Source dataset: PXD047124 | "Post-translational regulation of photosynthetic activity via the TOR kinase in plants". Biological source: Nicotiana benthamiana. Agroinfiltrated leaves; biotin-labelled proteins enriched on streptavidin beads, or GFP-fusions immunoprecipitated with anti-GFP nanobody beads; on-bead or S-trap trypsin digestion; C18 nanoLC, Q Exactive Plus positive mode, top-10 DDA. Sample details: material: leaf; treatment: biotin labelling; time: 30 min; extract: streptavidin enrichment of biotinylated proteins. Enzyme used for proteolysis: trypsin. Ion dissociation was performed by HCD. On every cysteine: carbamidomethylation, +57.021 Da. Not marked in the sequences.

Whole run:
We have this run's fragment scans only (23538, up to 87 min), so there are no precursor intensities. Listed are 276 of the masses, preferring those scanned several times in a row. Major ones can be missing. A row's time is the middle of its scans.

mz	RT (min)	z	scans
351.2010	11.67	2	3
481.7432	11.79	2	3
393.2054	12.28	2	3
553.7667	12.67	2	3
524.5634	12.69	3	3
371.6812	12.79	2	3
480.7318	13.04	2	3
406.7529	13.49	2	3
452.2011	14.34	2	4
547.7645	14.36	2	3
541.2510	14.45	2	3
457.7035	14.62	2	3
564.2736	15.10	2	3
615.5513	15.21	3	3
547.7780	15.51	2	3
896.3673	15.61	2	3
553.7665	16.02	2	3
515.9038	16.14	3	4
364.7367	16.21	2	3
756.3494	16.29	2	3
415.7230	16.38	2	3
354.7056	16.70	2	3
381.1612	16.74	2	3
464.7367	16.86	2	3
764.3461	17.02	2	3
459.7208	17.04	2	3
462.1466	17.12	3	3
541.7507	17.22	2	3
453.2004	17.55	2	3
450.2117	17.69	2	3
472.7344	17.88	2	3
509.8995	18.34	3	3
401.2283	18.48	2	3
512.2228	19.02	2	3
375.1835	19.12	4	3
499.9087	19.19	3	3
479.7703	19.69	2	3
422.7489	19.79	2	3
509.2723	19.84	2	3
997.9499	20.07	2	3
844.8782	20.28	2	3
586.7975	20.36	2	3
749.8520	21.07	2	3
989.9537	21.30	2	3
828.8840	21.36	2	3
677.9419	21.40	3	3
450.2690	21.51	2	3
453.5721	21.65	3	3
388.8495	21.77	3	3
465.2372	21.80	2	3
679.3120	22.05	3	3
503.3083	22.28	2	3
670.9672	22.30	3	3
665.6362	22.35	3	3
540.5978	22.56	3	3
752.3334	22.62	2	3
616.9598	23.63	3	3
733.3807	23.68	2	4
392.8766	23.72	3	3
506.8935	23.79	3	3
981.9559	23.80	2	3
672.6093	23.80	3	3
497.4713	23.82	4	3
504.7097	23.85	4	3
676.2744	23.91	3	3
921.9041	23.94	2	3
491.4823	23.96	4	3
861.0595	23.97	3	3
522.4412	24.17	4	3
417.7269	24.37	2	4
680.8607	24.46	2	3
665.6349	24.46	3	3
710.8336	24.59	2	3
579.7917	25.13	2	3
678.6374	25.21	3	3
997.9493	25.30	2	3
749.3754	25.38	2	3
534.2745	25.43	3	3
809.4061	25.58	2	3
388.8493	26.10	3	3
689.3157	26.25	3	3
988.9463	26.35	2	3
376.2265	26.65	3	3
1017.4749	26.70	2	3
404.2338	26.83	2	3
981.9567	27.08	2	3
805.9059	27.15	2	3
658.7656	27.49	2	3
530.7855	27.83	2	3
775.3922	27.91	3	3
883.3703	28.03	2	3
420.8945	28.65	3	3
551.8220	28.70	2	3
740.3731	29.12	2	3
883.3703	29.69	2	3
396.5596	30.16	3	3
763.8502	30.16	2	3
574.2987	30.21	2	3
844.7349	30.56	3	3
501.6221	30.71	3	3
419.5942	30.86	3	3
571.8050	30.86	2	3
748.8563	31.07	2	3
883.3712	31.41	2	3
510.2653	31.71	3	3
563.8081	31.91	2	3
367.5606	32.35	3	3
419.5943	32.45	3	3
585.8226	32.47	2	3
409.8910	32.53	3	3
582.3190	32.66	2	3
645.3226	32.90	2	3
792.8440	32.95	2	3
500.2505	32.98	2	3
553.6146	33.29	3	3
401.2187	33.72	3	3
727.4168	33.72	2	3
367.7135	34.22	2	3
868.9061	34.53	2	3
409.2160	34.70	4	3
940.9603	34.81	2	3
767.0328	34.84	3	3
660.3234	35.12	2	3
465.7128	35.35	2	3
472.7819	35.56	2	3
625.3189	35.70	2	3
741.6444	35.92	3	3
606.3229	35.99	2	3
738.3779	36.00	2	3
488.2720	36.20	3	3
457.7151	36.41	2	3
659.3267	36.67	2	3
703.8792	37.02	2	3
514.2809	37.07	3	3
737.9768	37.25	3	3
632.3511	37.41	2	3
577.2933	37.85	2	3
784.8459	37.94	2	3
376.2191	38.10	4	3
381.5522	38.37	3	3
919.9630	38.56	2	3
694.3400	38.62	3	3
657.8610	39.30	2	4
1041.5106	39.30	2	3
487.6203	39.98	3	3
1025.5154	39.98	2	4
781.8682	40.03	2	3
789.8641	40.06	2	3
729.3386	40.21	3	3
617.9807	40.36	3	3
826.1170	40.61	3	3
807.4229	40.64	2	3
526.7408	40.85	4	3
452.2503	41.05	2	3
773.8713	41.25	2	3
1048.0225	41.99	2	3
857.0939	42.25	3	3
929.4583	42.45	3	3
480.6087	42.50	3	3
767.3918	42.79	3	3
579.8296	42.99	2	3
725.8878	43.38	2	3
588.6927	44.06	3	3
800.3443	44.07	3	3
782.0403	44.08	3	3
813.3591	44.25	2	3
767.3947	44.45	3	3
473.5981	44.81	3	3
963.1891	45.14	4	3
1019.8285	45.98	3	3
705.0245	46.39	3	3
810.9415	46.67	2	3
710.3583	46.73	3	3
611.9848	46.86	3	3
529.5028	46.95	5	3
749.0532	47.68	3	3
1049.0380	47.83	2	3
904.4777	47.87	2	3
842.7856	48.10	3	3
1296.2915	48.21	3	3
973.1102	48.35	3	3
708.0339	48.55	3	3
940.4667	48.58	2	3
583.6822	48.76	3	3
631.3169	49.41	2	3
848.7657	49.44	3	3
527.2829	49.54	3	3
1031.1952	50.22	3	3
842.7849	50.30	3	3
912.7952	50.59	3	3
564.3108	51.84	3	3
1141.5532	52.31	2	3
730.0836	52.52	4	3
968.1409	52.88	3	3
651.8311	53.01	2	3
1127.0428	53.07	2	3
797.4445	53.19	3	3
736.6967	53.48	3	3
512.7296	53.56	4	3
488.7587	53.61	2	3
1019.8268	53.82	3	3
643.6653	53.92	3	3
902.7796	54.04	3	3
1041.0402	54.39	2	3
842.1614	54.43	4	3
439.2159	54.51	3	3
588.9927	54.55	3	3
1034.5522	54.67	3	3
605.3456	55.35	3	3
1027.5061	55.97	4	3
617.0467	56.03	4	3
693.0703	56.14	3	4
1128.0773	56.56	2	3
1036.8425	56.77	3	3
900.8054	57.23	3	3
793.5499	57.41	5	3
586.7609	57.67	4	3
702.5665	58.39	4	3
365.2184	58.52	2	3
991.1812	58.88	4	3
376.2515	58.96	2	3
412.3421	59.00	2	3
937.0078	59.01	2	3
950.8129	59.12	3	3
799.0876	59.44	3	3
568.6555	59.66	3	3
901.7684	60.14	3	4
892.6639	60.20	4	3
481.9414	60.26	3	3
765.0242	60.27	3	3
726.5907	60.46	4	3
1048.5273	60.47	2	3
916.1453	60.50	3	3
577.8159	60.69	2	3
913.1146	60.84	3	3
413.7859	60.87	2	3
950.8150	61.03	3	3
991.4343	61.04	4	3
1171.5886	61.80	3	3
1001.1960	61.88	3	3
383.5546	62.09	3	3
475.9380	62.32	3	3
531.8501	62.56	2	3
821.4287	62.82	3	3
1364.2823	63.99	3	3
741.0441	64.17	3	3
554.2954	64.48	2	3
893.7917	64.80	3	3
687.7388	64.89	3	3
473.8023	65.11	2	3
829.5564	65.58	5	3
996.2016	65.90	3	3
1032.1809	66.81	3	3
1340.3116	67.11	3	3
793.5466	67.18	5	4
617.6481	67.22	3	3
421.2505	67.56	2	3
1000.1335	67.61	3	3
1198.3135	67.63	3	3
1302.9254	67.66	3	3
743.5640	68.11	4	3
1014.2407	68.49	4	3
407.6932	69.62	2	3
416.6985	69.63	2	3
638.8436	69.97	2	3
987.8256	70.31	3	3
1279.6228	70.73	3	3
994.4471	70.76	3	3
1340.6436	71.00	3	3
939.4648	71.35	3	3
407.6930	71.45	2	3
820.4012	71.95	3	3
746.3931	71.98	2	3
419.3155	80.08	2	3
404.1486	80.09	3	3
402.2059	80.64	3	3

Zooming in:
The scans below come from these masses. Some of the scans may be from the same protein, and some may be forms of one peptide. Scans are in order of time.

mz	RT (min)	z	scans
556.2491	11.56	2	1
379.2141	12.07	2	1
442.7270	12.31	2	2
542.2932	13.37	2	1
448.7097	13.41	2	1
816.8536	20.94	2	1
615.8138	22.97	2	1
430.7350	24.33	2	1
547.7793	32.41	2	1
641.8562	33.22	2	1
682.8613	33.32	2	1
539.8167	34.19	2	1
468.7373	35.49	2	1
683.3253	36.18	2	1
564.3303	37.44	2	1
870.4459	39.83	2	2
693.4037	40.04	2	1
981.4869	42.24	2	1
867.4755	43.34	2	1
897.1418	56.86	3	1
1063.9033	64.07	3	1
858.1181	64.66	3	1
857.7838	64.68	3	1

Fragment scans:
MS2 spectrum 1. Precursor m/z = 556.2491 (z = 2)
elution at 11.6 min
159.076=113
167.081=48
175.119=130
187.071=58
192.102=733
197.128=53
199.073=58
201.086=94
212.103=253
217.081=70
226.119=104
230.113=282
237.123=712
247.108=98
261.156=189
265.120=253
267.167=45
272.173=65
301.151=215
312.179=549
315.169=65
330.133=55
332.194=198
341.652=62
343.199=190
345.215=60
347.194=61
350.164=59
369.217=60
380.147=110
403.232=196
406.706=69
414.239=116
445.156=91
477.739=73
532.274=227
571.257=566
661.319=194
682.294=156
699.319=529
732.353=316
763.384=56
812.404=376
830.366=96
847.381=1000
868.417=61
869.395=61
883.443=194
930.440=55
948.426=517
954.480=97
Ranked matches:
#1 YTDAEEAANK - confident
Source protein: Tetratricopeptide repeat protein 38 (LOC104220802, A0A1U7W5X7, Nicotiana sylvestris)
Peak annotations: 261.156 [y2], 332.194 [y3], 403.232 [y4], 532.274 [y5], 661.319 [y6], 732.353 [y7], 847.381 [y8], 948.426 [y9], 265.120 [b2], 380.147 [b3], 315.169 [y3-NH3], 830.366 [y8-NH3], 247.108 [b2-H2O], 237.123 [a2], 187.071 [internal-DA], 199.073 [internal-TD-H2O], 201.086 [internal-AE], 217.081 [internal-TD], 330.133 [internal-AEE], 445.156 [internal-DAEE]
Likely interfering peptide: ASAALQGSDHR (2+, m/z 556.78): 159.076 [b2], 175.119 [y1], 230.113 [b3], 301.151 [b4], 312.179 [y2], 414.239 [b5], 571.257 [y5], 699.319 [y6], 812.404 [y7], 883.443 [y8], 954.480 [y9]

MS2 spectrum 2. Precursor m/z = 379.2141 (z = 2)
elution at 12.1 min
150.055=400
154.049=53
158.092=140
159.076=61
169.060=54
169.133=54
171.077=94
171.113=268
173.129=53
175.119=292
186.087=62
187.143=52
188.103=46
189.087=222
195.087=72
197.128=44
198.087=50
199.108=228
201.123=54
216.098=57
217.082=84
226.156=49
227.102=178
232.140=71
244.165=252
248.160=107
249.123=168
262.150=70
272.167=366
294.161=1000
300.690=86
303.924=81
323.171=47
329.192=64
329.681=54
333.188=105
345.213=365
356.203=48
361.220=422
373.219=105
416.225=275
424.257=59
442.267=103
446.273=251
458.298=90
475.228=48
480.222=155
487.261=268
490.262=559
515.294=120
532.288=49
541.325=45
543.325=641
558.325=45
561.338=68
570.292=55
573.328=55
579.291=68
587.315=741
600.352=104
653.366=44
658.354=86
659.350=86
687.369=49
Ranked matches:
#1 VAPEVSR - confident
Source protein: Villin-3-like (LOC104245759, A0A1U7YCN8, Nicotiana sylvestris)
Peak annotations: 175.119 [y1], 262.150 [y2], 361.220 [y3], 490.262 [y4], 587.315 [y5], 294.161 [y5^2], 658.354 [y6], 329.681 [y6^2], 171.113 [b2], 158.092 [y1-NH3], 570.292 [y5-NH3]

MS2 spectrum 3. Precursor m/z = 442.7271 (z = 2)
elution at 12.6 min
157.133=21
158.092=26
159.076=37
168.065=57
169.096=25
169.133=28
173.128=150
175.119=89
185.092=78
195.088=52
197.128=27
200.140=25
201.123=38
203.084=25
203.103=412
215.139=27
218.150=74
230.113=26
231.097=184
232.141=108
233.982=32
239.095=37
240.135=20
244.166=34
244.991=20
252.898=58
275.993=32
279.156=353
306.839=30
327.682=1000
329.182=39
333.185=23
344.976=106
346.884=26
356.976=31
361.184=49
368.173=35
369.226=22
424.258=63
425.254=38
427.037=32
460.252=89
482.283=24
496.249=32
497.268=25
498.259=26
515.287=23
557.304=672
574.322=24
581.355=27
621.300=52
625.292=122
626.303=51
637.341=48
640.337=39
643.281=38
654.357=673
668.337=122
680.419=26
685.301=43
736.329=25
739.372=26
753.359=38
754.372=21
Ranked matches:
#1 TEPPVEGR - confident
Source protein: Ascorbate peroxidase (APX, Q42941, Nicotiana tabacum)
Peak annotations: 175.119 [y1], 232.141 [y2], 361.184 [y3], 460.252 [y4], 557.304 [y5], 279.156 [y5^2], 654.357 [y6], 327.682 [y6^2], 231.097 [b2], 158.092 [y1-NH3], 203.103 [a2], 169.133 [internal-PV-CO], 197.128 [internal-PV]

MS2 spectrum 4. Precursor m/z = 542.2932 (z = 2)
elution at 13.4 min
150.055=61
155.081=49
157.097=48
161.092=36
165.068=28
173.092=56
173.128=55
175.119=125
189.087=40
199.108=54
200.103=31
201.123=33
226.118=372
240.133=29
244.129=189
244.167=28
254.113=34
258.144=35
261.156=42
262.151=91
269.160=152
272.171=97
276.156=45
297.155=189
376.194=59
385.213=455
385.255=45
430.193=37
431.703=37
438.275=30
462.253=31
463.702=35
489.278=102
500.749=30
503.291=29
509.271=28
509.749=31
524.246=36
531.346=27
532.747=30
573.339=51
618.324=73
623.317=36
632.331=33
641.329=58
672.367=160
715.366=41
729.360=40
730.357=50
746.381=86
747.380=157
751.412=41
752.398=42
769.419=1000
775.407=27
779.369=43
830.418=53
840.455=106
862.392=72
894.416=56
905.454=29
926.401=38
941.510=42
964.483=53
Ranked matches:
#1 AATAPPNSLNK - confident
Source protein: Vesicle-associated membrane protein 722-like (LOC104211969, A0A1U7UZ40, Nicotiana sylvestris)
Peak annotations: 261.156 [y2], 672.367 [y6], 769.419 [y7], 385.213 [y7^2], 840.455 [y8], 941.510 [y9], 244.129 [b3], 509.271 [b6], 623.317 [b7], 751.412 [y7-H2O], 752.398 [y7-NH3], 462.253 [y9-H2O^2], 226.118 [b3-H2O], 297.155 [b4-H2O], 155.081 [internal-AT-H2O], 173.092 [internal-AT], 173.128 [internal-SL-CO], 201.123 [internal-SL]
Likely interfering peptide: STM[Oxidation]QELNSR (2+, m/z 541.25): 175.119 [y1], 189.087 [b2], 262.151 [y2], 376.194 [y3], 489.278 [y4], 618.324 [y5], 746.381 [y6]

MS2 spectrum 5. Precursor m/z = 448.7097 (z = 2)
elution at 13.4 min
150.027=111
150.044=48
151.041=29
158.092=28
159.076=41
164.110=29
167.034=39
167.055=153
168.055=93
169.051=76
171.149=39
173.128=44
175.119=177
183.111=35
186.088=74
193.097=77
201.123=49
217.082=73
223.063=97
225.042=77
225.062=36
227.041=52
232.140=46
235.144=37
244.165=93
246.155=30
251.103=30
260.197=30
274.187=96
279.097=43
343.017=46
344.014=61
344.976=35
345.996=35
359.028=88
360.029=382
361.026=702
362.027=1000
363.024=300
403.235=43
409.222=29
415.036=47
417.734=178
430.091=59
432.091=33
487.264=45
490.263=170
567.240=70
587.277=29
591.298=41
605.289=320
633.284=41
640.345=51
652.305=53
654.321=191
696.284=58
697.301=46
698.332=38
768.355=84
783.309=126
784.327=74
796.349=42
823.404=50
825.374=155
Ranked matches:
#1 AGYDSEVR - confident
Source protein: Outer envelope pore protein 37, chloroplastic (LOC104225684, A0A1U7W733, Nicotiana sylvestris)
Peak annotations: 175.119 [y1], 274.187 [y2], 403.235 [y3], 490.263 [y4], 605.289 [y5], 768.355 [y6], 825.374 [y7], 158.092 [y1-NH3], 587.277 [y5-H2O]

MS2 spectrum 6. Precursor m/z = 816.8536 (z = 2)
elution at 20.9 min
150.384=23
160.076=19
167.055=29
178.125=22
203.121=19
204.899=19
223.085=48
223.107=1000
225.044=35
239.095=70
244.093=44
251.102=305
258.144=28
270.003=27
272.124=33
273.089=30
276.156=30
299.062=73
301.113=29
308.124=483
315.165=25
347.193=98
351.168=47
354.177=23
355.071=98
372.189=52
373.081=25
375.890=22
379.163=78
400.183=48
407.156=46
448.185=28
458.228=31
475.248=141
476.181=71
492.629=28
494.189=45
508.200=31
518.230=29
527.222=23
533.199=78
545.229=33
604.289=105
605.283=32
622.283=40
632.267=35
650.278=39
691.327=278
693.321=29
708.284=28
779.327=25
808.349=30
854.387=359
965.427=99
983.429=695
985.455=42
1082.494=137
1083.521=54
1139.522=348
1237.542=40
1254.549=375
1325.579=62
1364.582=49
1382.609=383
Ranked matches:
#1 SYGADGVEYSEQAEK - confident
Source protein: Formate--tetrahydrofolate ligase (LOC104227962, A0A1U7WVD5, Nicotiana sylvestris)
Peak annotations: 276.156 [y2], 347.193 [y3], 475.248 [y4], 604.289 [y5], 691.327 [y6], 854.387 [y7], 983.429 [y8], 1082.494 [y9], 1139.522 [y10], 1254.549 [y11], 1325.579 [y12], 1382.609 [y13], 251.102 [b2], 308.124 [b3], 379.163 [b4], 494.189 [b5], 650.278 [b7], 779.327 [b8], 258.144 [y2-H2O], 458.228 [y4-NH3], 965.427 [y8-H2O], 1364.582 [y13-H2O], 476.181 [b5-H2O], 533.199 [b6-H2O], 632.267 [b7-H2O], 223.107 [a2], 351.168 [a4], 622.283 [a7], 808.349 [prec-NH3^2], 244.093 [internal-GAD], 272.124 [internal-DGV], 301.113 [internal-GADG], 407.156 [internal-YGAD], 508.200 [internal-YSEQ]

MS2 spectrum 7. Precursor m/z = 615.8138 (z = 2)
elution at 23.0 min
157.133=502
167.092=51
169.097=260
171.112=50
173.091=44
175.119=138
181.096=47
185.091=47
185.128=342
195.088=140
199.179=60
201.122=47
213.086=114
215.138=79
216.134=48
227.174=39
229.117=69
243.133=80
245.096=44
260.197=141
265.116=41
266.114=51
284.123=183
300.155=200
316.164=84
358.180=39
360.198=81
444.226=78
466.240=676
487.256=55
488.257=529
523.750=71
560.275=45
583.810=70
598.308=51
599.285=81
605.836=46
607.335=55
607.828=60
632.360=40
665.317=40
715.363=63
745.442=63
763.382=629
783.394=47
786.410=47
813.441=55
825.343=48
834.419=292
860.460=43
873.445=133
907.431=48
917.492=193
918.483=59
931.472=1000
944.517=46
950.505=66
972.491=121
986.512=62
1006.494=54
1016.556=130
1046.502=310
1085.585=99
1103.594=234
Ranked matches:
#1 ALDPAFQGAGQR - confident
Source protein: Villin-3-like (LOC104245759, A0A1U7YCN8, Nicotiana sylvestris)
Peak annotations: 175.119 [y1], 360.198 [y3], 488.257 [y5], 763.382 [y7], 834.419 [y8], 931.472 [y9], 466.240 [y9^2], 1046.502 [y10], 523.750 [y10^2], 185.128 [b2], 300.155 [b3], 599.285 [y6-NH3], 157.133 [a2], 169.097 [internal-PA], 185.091 [internal-DP-CO], 201.122 [internal-LD-CO], 213.086 [internal-DP], 229.117 [internal-LD], 284.123 [internal-DPA], 316.164 [internal-PAF], 444.226 [internal-PAFQ]

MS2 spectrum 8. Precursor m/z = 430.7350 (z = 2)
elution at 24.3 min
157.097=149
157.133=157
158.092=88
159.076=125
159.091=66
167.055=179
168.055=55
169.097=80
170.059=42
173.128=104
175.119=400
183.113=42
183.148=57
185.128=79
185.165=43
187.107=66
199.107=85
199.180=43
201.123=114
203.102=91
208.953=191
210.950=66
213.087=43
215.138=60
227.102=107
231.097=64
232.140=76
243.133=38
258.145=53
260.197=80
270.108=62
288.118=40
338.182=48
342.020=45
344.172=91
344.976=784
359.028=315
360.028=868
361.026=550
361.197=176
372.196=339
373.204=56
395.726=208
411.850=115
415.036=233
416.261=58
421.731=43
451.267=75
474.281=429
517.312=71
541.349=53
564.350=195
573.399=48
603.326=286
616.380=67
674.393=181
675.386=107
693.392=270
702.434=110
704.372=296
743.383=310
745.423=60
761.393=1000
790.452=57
Ranked matches:
#1 VGTEIWR - confident
Source protein: Villin-3-like (LOC104245759, A0A1U7YCN8, Nicotiana sylvestris)
Peak annotations: 175.119 [y1], 361.197 [y2], 474.281 [y3], 603.326 [y4], 704.372 [y5], 761.393 [y6], 157.097 [b2], 258.145 [b3], 158.092 [y1-NH3], 344.172 [y2-NH3], 743.383 [y6-H2O], 372.196 [y6-H2O^2], 421.731 [prec-H2O^2], 270.108 [internal-GTE-H2O], 288.118 [internal-GTE], 159.091 [imm(W)]

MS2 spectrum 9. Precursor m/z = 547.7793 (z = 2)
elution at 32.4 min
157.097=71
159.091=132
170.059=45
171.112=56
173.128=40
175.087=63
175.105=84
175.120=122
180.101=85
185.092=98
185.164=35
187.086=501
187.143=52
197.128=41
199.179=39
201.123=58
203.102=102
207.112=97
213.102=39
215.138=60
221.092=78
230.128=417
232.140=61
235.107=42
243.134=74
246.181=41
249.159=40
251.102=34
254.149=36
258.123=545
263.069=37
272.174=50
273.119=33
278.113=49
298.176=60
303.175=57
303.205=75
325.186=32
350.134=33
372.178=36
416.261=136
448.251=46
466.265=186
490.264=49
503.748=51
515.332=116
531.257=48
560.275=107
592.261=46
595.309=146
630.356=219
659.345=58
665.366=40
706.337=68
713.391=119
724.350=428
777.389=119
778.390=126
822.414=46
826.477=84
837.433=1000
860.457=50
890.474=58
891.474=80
Ranked matches:
#1 AWLEEYGVK - confident
Source protein: Epoxide hydrolase 2 (LOC107811262, A0A1S4BRW7, Nicotiana tabacum)
Peak annotations: 246.181 [y2], 303.205 [y3], 466.265 [y4], 595.309 [y5], 724.350 [y6], 837.433 [y7], 258.123 [b2], 448.251 [y4-H2O], 706.337 [y6-H2O], 503.748 [y8-NH3^2], 230.128 [a2], 157.097 [internal-GV], 215.138 [internal-LE-CO], 221.092 [internal-YG], 243.134 [internal-LE], 350.134 [internal-EYG], 372.178 [internal-LEE], 159.091 [imm(W)]
Likely interfering peptide: TTLM[Oxidation]DVLAGR (2+, m/z 546.79): 175.120 [y1], 203.102 [b2], 232.140 [y2], 303.175 [y3], 416.261 [y4], 515.332 [y5], 630.356 [y6], 777.389 [y7], 890.474 [y8]

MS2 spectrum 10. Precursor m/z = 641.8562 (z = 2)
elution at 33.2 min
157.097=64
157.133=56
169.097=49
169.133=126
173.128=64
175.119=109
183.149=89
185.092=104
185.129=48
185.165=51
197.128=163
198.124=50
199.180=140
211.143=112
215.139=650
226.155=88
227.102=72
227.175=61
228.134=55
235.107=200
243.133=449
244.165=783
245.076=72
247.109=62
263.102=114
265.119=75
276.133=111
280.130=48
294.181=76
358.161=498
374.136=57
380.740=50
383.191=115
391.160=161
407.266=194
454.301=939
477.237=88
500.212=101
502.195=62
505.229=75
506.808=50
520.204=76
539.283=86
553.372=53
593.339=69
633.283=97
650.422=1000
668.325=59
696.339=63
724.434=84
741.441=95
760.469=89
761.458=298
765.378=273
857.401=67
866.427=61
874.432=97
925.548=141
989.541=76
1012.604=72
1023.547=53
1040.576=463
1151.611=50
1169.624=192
Ranked matches:
#1 IEDFQPVPLPK - confident
Source protein: Villin-3-like (LOC104245759, A0A1U7YCN8, Nicotiana sylvestris)
Peak annotations: 244.165 [y2], 454.301 [y4], 553.372 [y5], 650.422 [y6], 925.548 [y8], 1040.576 [y9], 1169.624 [y10], 243.133 [b2], 358.161 [b3], 505.229 [b4], 633.283 [b5], 226.155 [y2-H2O], 761.458 [y7-NH3], 1023.547 [y9-NH3], 1151.611 [y10-H2O], 215.139 [a2], 477.237 [a4], 169.133 [internal-PV-CO], 183.149 [internal-PL-CO], 197.128 [internal-PV], 211.143 [internal-PL], 235.107 [internal-DF-CO], 245.076 [internal-ED], 263.102 [internal-DF], 276.133 [internal-FQ], 294.181 [internal-PVP], 391.160 [internal-DFQ], 407.266 [internal-PVPL], 520.204 [internal-EDFQ]

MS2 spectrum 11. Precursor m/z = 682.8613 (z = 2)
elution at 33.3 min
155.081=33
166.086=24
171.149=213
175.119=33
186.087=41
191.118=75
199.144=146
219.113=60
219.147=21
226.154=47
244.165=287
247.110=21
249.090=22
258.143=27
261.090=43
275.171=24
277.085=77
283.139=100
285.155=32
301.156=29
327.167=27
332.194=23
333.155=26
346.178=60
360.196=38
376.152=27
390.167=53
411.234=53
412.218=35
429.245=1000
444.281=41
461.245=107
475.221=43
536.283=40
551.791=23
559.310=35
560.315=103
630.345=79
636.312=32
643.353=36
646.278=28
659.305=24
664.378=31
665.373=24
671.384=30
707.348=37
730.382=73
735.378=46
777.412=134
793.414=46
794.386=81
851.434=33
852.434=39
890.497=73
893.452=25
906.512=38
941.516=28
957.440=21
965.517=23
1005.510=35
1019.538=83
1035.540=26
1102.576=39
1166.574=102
Ranked matches:
#1 VVMELYADTVPK - confident
Source protein: Peptidyl-prolyl cis-trans isomerase (LOC104236415, A0A1U7XG51, Nicotiana sylvestris)
Peak annotations: 244.165 [y2], 444.281 [y4], 559.310 [y5], 630.345 [y6], 793.414 [y7], 1035.540 [y9], 1166.574 [y10], 199.144 [b2], 735.378 [b6], 226.154 [y2-H2O], 171.149 [a2]
Likely interfering peptide: AFNPTQAEETYSM[Oxidation]VTANR (3+, m/z 682.65): 175.119 [y1], 219.113 [b2], 333.155 [b3], 360.196 [y3], 461.245 [y4], 560.315 [y5], 707.348 [y6], 794.386 [y7], 957.440 [y8]

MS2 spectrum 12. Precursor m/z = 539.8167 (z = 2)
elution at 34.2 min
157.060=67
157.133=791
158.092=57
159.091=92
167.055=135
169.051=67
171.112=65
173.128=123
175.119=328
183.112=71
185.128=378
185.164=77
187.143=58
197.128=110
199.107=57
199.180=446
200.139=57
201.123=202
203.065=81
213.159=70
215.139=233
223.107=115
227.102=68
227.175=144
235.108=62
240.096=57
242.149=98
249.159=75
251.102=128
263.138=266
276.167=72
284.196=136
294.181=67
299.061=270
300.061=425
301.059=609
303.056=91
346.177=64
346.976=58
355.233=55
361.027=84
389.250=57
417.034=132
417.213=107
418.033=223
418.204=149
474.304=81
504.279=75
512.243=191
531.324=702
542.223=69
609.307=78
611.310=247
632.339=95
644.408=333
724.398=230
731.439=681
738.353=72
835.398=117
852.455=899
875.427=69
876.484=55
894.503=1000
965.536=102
Ranked matches:
#1 AIYSLGSIVR - confident
Source protein: Gamma carbonic anhydrase 2, mitochondrial (LOC104221767, A0A1U7VXU5, Nicotiana sylvestris)
Peak annotations: 175.119 [y1], 474.304 [y4], 531.324 [y5], 644.408 [y6], 731.439 [y7], 894.503 [y8], 185.128 [b2], 158.092 [y1-NH3], 417.213 [b4-H2O], 157.133 [a2]

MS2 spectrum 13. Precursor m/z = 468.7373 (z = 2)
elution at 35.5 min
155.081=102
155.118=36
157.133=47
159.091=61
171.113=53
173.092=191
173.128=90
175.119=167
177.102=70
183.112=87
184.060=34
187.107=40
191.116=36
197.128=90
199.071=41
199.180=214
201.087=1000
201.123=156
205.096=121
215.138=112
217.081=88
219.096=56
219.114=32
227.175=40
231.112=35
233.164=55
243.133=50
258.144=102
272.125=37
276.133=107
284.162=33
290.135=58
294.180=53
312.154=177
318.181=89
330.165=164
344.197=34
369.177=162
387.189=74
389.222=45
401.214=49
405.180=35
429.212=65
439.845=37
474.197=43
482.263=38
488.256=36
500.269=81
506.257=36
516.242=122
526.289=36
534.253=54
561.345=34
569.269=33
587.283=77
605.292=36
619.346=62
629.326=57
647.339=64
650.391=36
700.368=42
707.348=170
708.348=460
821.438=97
Ranked matches:
#1 LSELGFAEA - fairly confident
Source protein: Ascorbate peroxidase (APX, Q42941, Nicotiana tabacum)
Peak annotations: 219.096 [y2], 290.135 [y3], 201.123 [b2], 330.165 [b3], 500.269 [b5], 647.339 [b6], 201.087 [y2-H2O], 272.125 [y3-H2O], 183.112 [b2-H2O], 312.154 [b3-H2O], 482.263 [b5-H2O], 629.326 [b6-H2O], 700.368 [b7-H2O], 173.128 [a2], 619.346 [a6], 276.133 [internal-GFA], 318.181 [internal-LGF], 387.189 [internal-SELG]

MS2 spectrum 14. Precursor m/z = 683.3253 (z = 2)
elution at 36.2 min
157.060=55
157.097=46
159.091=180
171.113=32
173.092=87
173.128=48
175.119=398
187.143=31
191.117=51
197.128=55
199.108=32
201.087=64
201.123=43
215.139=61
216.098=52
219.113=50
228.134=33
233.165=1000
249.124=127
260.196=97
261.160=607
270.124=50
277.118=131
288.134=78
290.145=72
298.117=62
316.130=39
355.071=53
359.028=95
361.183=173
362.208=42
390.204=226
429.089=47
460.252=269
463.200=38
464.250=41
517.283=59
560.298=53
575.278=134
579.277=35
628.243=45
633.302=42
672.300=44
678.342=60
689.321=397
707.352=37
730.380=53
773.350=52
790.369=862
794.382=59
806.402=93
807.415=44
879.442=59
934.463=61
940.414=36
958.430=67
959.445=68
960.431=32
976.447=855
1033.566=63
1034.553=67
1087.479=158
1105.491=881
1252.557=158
Ranked matches:
#1 LFEWTNDVADR - confident
Source protein: Uncharacterized protein ycf39 isoform X1 (LOC104240566, A0A1U7XVS1, Nicotiana sylvestris)
Peak annotations: 175.119 [y1], 290.145 [y2], 361.183 [y3], 460.252 [y4], 575.278 [y5], 689.321 [y6], 790.369 [y7], 976.447 [y8], 1105.491 [y9], 1252.557 [y10], 261.160 [b2], 390.204 [b3], 672.300 [y6-NH3], 958.430 [y8-H2O], 1087.479 [y9-H2O], 233.165 [a2], 362.208 [a3], 171.113 [internal-VA], 216.098 [internal-TN], 249.124 [internal-FE-CO], 270.124 [internal-WT-H2O], 277.118 [internal-FE], 288.134 [internal-WT], 298.117 [internal-EW-H2O], 316.130 [internal-EW], 463.200 [internal-FEW], 159.091 [imm(W)]

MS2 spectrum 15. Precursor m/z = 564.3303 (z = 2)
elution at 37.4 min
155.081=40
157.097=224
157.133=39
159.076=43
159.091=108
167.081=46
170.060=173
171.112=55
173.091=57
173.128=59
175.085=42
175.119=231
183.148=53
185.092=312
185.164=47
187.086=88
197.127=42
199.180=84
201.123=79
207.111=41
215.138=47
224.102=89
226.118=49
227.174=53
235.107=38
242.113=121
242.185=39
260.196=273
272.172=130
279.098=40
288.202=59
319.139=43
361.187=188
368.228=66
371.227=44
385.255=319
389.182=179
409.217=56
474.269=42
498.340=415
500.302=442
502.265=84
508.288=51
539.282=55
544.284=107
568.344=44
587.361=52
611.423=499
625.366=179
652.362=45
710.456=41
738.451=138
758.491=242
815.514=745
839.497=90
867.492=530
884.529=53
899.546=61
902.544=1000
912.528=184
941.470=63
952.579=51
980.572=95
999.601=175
Ranked matches:
#1 GAPSGFILPIR - confident
Source protein: Formate--tetrahydrofolate ligase (LOC104227962, A0A1U7WVD5, Nicotiana sylvestris)
Peak annotations: 175.119 [y1], 288.202 [y2], 385.255 [y3], 498.340 [y4], 611.423 [y5], 758.491 [y6], 815.514 [y7], 902.544 [y8], 999.601 [y9], 500.302 [y9^2], 226.118 [b3], 368.228 [y3-NH3], 884.529 [y8-H2O], 157.097 [internal-PS-CO], 167.081 [internal-PS-H2O], 185.092 [internal-PS], 199.180 [internal-IL-CO], 224.102 [internal-PSG-H2O], 227.174 [internal-IL], 242.113 [internal-PSG], 389.182 [internal-PSGF], 502.265 [internal-PSGFI]

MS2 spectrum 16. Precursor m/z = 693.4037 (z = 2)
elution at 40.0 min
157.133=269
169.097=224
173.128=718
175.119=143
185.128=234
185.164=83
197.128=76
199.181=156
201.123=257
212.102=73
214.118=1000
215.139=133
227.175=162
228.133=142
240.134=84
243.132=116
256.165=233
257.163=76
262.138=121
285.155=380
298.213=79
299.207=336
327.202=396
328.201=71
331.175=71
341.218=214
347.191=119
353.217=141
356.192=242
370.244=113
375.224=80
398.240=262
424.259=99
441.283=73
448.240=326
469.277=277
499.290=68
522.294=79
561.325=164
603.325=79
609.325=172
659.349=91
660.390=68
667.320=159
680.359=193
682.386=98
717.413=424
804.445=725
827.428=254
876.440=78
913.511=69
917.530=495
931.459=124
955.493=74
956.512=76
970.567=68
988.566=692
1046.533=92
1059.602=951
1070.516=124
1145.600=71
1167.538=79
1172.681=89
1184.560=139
Ranked matches:
#1 AAAIAALSGVLTAEK - confident
Source protein: Villin-3-like (LOC104245759, A0A1U7YCN8, Nicotiana sylvestris)
Peak annotations: 347.191 [y3], 448.240 [y4], 561.325 [y5], 660.390 [y6], 717.413 [y7], 804.445 [y8], 917.530 [y9], 988.566 [y10], 1059.602 [y11], 1172.681 [y12], 214.118 [b3], 327.202 [b4], 398.240 [b5], 469.277 [b6], 299.207 [a4], 370.244 [a5], 441.283 [a6], 157.133 [internal-AI-CO], 173.128 [internal-LS-CO], 185.128 [internal-AI], 197.128 [internal-LT-H2O], 201.123 [internal-LS], 215.139 [internal-LT], 256.165 [internal-AAI]

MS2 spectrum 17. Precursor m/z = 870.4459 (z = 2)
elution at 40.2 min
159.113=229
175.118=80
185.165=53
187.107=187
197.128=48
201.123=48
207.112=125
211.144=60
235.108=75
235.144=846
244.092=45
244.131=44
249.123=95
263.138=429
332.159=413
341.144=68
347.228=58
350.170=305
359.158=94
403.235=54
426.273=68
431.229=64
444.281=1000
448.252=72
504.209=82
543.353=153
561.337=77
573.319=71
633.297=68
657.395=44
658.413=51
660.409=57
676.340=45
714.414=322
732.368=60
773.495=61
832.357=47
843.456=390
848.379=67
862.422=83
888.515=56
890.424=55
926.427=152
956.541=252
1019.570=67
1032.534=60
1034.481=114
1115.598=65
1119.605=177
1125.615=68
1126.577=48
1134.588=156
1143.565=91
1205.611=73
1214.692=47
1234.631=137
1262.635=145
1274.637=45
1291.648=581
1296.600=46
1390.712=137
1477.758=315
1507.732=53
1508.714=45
Ranked matches:
#1 YVSVGDYIEGNVPSLK - confident
Source protein: Uncharacterized protein LOC104249984 (LOC104249984, A0A1U7YL77, Nicotiana sylvestris)
Peak annotations: 347.228 [y3], 444.281 [y4], 543.353 [y5], 657.395 [y6], 714.414 [y7], 843.456 [y8], 956.541 [y9], 1119.605 [y10], 1234.631 [y11], 1291.648 [y12], 1390.712 [y13], 1477.758 [y14], 263.138 [b2], 350.170 [b3], 1296.600 [b12], 426.273 [y4-H2O], 1274.637 [y12-NH3], 332.159 [b3-H2O], 431.229 [b4-H2O], 235.144 [a2], 159.113 [internal-VS-CO], 187.107 [internal-VS], 197.128 [internal-VP], 201.123 [internal-SL], 244.131 [internal-SVG], 359.158 [internal-SVGD]

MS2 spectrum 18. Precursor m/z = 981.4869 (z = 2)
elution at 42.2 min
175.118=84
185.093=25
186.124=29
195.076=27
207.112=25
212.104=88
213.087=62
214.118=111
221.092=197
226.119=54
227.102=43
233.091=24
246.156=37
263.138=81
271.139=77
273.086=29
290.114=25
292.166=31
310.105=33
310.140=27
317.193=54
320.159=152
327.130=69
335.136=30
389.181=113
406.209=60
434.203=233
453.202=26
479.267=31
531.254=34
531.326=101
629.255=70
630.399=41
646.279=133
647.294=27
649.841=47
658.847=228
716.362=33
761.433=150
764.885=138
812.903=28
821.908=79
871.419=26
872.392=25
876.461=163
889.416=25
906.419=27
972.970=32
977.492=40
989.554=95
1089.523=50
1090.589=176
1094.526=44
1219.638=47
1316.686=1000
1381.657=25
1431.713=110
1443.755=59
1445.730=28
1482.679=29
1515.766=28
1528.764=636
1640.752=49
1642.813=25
Ranked matches:
#1 YGVNPDPETLDMVTLAAR - confident
Source protein: Uncharacterized protein C167.05 (LOC104229279, A0A1U7X140, Nicotiana sylvestris)
Peak annotations: 175.118 [y1], 246.156 [y2], 317.193 [y3], 531.326 [y5], 761.433 [y7], 876.461 [y8], 1090.589 [y10], 1219.638 [y11], 1316.686 [y12], 658.847 [y12^2], 1431.713 [y13], 716.362 [y13^2], 1528.764 [y14], 764.885 [y14^2], 1642.813 [y15], 821.908 [y15^2], 221.092 [b2], 320.159 [b3], 434.203 [b4], 531.254 [b5], 646.279 [b6], 649.841 [y12-H2O^2], 812.903 [y15-H2O^2], 629.255 [b6-NH3], 292.166 [a3], 406.209 [a4], 972.970 [prec-NH3^2], 185.093 [internal-PD-CO], 186.124 [internal-VN-CO], 212.104 [internal-NP], 213.087 [internal-PD], 214.118 [internal-VN], 227.102 [internal-PE], 271.139 [internal-GVN], 310.140 [internal-PDP], 327.130 [internal-NPD]

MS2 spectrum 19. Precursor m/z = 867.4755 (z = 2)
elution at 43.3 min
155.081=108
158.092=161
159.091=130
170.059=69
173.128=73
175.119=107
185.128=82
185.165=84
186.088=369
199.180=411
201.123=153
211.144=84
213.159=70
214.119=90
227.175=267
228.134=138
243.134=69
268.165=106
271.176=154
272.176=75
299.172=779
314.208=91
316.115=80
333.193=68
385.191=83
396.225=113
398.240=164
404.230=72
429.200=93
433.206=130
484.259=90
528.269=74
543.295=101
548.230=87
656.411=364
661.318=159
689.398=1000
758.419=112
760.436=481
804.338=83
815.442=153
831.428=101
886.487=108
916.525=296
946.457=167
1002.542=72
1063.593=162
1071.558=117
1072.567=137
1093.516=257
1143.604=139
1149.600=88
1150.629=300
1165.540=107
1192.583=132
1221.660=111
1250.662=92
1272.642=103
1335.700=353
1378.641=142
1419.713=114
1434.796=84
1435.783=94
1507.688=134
Ranked matches:
#1 NALVNASFGVAPGLQFK with an M+1 precursor - confident
Source protein: Outer envelope pore protein 37, chloroplastic (LOC104225684, A0A1U7W733, Nicotiana sylvestris)
Peak annotations: 689.398 [y6], 760.436 [y7], 916.525 [y9], 1063.593 [y10], 1150.629 [y11], 1221.660 [y12], 1335.700 [y13], 186.088 [b2], 299.172 [b3], 398.240 [b4], 404.230 [y3-H2O], 158.092 [a2], 271.176 [a3], 155.081 [internal-PG], 185.128 [internal-AL], 185.165 [internal-LV-CO], 213.159 [internal-LV], 214.119 [internal-VN], 228.134 [internal-GVA], 268.165 [internal-VAP], 396.225 [internal-PGLQ], 543.295 [internal-PGLQF]

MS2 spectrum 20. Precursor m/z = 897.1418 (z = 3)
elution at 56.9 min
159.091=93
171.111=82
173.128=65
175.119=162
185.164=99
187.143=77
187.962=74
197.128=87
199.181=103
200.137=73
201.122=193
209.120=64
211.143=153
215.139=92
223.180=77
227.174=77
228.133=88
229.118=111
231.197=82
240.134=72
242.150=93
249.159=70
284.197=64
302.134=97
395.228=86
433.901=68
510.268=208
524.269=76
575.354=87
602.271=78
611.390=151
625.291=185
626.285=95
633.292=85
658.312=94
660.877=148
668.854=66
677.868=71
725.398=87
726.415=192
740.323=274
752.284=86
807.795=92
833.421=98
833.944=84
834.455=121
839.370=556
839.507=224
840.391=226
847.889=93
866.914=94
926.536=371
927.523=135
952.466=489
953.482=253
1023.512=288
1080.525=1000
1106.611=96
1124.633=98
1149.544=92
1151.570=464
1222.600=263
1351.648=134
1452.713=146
Ranked matches:
#1 LRDLIDISPTLTEAAGAIVDDSFTR - confident
Source protein: Glycerol-3-phosphate acyltransferase 3 (LOC104222866, A0A1U7W1J6, Nicotiana sylvestris)
Peak annotations: 175.119 [y1], 510.268 [y4], 625.291 [y5], 740.323 [y6], 952.466 [y8], 1023.512 [y9], 1080.525 [y10], 1151.570 [y11], 1222.600 [y12], 1351.648 [y13], 1452.713 [y14], 611.390 [b5], 726.415 [b6], 839.507 [b7], 926.536 [b8], 1124.633 [b10], 833.944 [b16^2], 1106.611 [b10-H2O], 660.877 [b12-H2O^2], 725.398 [b13-H2O^2], 173.128 [internal-IS-CO], 187.143 [internal-TL-CO], 197.128 [internal-TL-H2O], 199.181 [internal-LI-CO], 201.122 [internal-IS], 215.139 [internal-TL], 227.174 [internal-LI], 229.118 [internal-DL], 242.150 [internal-GAI], 284.197 [internal-AIV], 302.134 [internal-TEA]

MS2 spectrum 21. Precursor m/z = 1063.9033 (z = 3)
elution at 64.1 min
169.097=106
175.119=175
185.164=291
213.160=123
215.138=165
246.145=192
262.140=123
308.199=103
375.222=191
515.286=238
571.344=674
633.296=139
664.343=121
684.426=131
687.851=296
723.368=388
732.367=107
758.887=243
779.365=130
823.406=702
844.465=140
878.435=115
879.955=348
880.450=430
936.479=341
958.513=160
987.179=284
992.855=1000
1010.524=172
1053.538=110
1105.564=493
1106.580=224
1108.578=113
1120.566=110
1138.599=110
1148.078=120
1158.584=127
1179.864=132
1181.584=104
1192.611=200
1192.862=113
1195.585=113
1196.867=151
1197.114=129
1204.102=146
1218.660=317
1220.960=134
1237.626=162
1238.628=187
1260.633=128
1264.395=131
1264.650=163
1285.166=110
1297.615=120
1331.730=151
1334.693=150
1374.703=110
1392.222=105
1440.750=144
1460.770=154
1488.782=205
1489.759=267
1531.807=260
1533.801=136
Ranked matches:
#1 LVPPLTITEQELDHAAEILFNCLPVLDK with an M+1 precursor - fairly confident
Source protein: acetylornithine transaminase (LOC104246380, A0A1U7Y8P3, Nicotiana sylvestris)
Peak annotations: 262.140 [y2], 375.222 [y3], 571.344 [y5], 684.426 [y6], 844.465 [y7], 958.513 [y8], 1105.564 [y9], 1218.660 [y10], 1331.730 [y11], 1460.770 [y12], 1531.807 [y13], 1488.782 [y26^2], 992.855 [y26^3], 213.160 [b2], 185.164 [a2], 308.199 [internal-PPL]

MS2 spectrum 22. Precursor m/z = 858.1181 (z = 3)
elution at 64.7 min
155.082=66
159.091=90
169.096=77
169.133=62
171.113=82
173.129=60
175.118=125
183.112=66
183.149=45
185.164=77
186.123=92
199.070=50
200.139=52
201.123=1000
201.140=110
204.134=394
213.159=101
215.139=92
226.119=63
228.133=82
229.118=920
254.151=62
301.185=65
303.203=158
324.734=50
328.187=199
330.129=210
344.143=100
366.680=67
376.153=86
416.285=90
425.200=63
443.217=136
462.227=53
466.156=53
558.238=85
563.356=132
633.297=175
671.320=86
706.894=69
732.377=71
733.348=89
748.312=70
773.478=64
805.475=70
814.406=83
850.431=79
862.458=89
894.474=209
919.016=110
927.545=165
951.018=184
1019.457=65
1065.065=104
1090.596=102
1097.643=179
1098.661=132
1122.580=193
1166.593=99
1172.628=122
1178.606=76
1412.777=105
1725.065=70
Ranked matches:
#1 DLVDDLLDM[Oxidation]LDSLGIHQVFLVGK with an M+1 precursor - confident
Source protein: Epoxide hydrolase 2 (LOC107811262, A0A1S4BRW7, Nicotiana tabacum)
Peak annotations: 204.134 [y2], 303.203 [y3], 416.285 [y4], 563.356 [y5], 927.545 [y8], 1097.643 [y10], 1412.777 [y13], 706.894 [y13^2], 894.474 [y16^2], 951.018 [y17^2], 1065.065 [y19^2], 1122.580 [y20^2], 229.118 [b2], 328.187 [b3], 443.217 [b4], 558.238 [b5], 671.320 [b6], 186.123 [y2-H2O], 919.016 [y17-CH4SO^2], 425.200 [b4-H2O], 201.123 [a2], 171.113 [internal-LG], 185.164 [internal-LV-CO], 200.139 [internal-QV-CO], 213.159 [internal-LV], 228.133 [internal-QV], 330.129 [internal-VDD], 344.143 [internal-DDL], 376.153 [internal-LDM[Oxidation]]

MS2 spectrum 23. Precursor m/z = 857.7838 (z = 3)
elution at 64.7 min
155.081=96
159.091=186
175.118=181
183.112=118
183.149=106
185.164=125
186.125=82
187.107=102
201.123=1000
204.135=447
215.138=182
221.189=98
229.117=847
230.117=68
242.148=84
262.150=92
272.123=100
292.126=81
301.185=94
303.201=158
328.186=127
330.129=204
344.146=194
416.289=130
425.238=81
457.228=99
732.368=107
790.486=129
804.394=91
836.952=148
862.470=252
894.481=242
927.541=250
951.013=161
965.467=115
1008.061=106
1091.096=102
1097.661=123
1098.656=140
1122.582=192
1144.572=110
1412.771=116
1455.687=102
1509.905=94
Ranked matches:
#1 DLVDDLLDM[Oxidation]LDSLGIHQVFLVGK - confident
Source protein: Epoxide hydrolase 2 (LOC107811262, A0A1S4BRW7, Nicotiana tabacum)
Peak annotations: 204.135 [y2], 303.201 [y3], 416.289 [y4], 790.486 [y7], 927.541 [y8], 1097.661 [y10], 1412.771 [y13], 836.952 [y15^2], 894.481 [y16^2], 951.013 [y17^2], 1122.582 [y20^2], 229.117 [b2], 328.186 [b3], 186.125 [y2-H2O], 187.107 [y2-NH3], 862.470 [y16-CH4SO^2], 201.123 [a2], 330.129 [internal-VDD], 344.146 [internal-DDL], 457.228 [internal-DDLL], 1098.656 [y10 iso1]

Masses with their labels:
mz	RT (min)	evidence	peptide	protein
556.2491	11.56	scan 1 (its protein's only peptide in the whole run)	YTDAEEAANK	Tetratricopeptide repeat protein 38 (A0A1U7W5X7) (rests on one peptide)
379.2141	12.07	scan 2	VAPEVSR	Villin-3-like (A0A1U7YCN8)
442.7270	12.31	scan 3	TEPPVEGR	APX
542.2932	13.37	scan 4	AATAPPNSLNK	Vesicle-associated membrane protein 722-like (A0A1U7UZ40)
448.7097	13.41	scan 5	AGYDSEVR	Outer envelope pore protein 37, chloroplastic (A0A1U7W733)
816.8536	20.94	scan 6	SYGADGVEYSEQAEK	Formate--tetrahydrofolate ligase (A0A1U7WVD5)
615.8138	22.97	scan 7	ALDPAFQGAGQR	Villin-3-like (A0A1U7YCN8)
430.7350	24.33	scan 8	VGTEIWR	Villin-3-like (A0A1U7YCN8)
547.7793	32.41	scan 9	AWLEEYGVK	Epoxide hydrolase 2 (A0A1S4BRW7)
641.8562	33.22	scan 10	IEDFQPVPLPK	Villin-3-like (A0A1U7YCN8)
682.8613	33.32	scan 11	VVMELYADTVPK	Peptidyl-prolyl cis-trans isomerase (A0A1U7XG51)
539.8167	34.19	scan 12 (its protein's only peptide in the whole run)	AIYSLGSIVR	Gamma carbonic anhydrase 2, mitochondrial (A0A1U7VXU5) (rests on one peptide)
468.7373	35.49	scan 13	LSELGFAEA	APX
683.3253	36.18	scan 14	LFEWTNDVADR	Uncharacterized protein ycf39 isoform X1 (A0A1U7XVS1)
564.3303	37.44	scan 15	GAPSGFILPIR	Formate--tetrahydrofolate ligase (A0A1U7WVD5)
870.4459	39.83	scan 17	YVSVGDYIEGNVPSLK	Uncharacterized protein LOC104249984 (A0A1U7YL77)
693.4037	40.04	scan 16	AAAIAALSGVLTAEK	Villin-3-like (A0A1U7YCN8)
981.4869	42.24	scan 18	YGVNPDPETLDMVTLAAR	Uncharacterized protein C167.05 (A0A1U7X140)
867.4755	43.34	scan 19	NALVNASFGVAPGLQFK with an M+1 precursor	Outer envelope pore protein 37, chloroplastic (A0A1U7W733)
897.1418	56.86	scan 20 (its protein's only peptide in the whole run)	LRDLIDISPTLTEAAGAIVDDSFTR	Glycerol-3-phosphate acyltransferase 3 (A0A1U7W1J6) (rests on one peptide)
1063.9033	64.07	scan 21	LVPPLTITEQELDHAAEILFNCLPVLDK with an M+1 precursor	acetylornithine transaminase (A0A1U7Y8P3)
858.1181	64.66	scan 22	DLVDDLLDM[Oxidation]LDSLGIHQVFLVGK with an M+1 precursor	Epoxide hydrolase 2 (A0A1S4BRW7)
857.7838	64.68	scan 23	DLVDDLLDM[Oxidation]LDSLGIHQVFLVGK	Epoxide hydrolase 2 (A0A1S4BRW7)

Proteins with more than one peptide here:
- Scans 2, 7, 8, 10 and 16: 5 peptides of Villin-3-like (LOC104245759, A0A1U7YCN8, Nicotiana sylvestris). These scans cover residues 7-36, 613-619 and 793-807 of its 950 residues.
- Scans 3 and 13: 2 peptides of Ascorbate peroxidase (APX, Q42941, Nicotiana tabacum). These scans cover residues 123-130 and 242-250 of its 250 residues.
- Scans 5 and 19: 2 peptides of Outer envelope pore protein 37, chloroplastic (LOC104225684, A0A1U7W733, Nicotiana sylvestris). These scans cover residues 109-125 and 280-287 of its 337 residues.
- Scans 6 and 15: 2 peptides of Formate--tetrahydrofolate ligase (LOC104227962, A0A1U7WVD5, Nicotiana sylvestris). These scans cover residues 494-508 and 540-550 of its 596 residues.
- Scans 9, 22 and 23: 2 peptides of Epoxide hydrolase 2 (LOC107811262, A0A1S4BRW7, Nicotiana tabacum). These scans cover residues 78-100 and 231-239 of its 311 residues.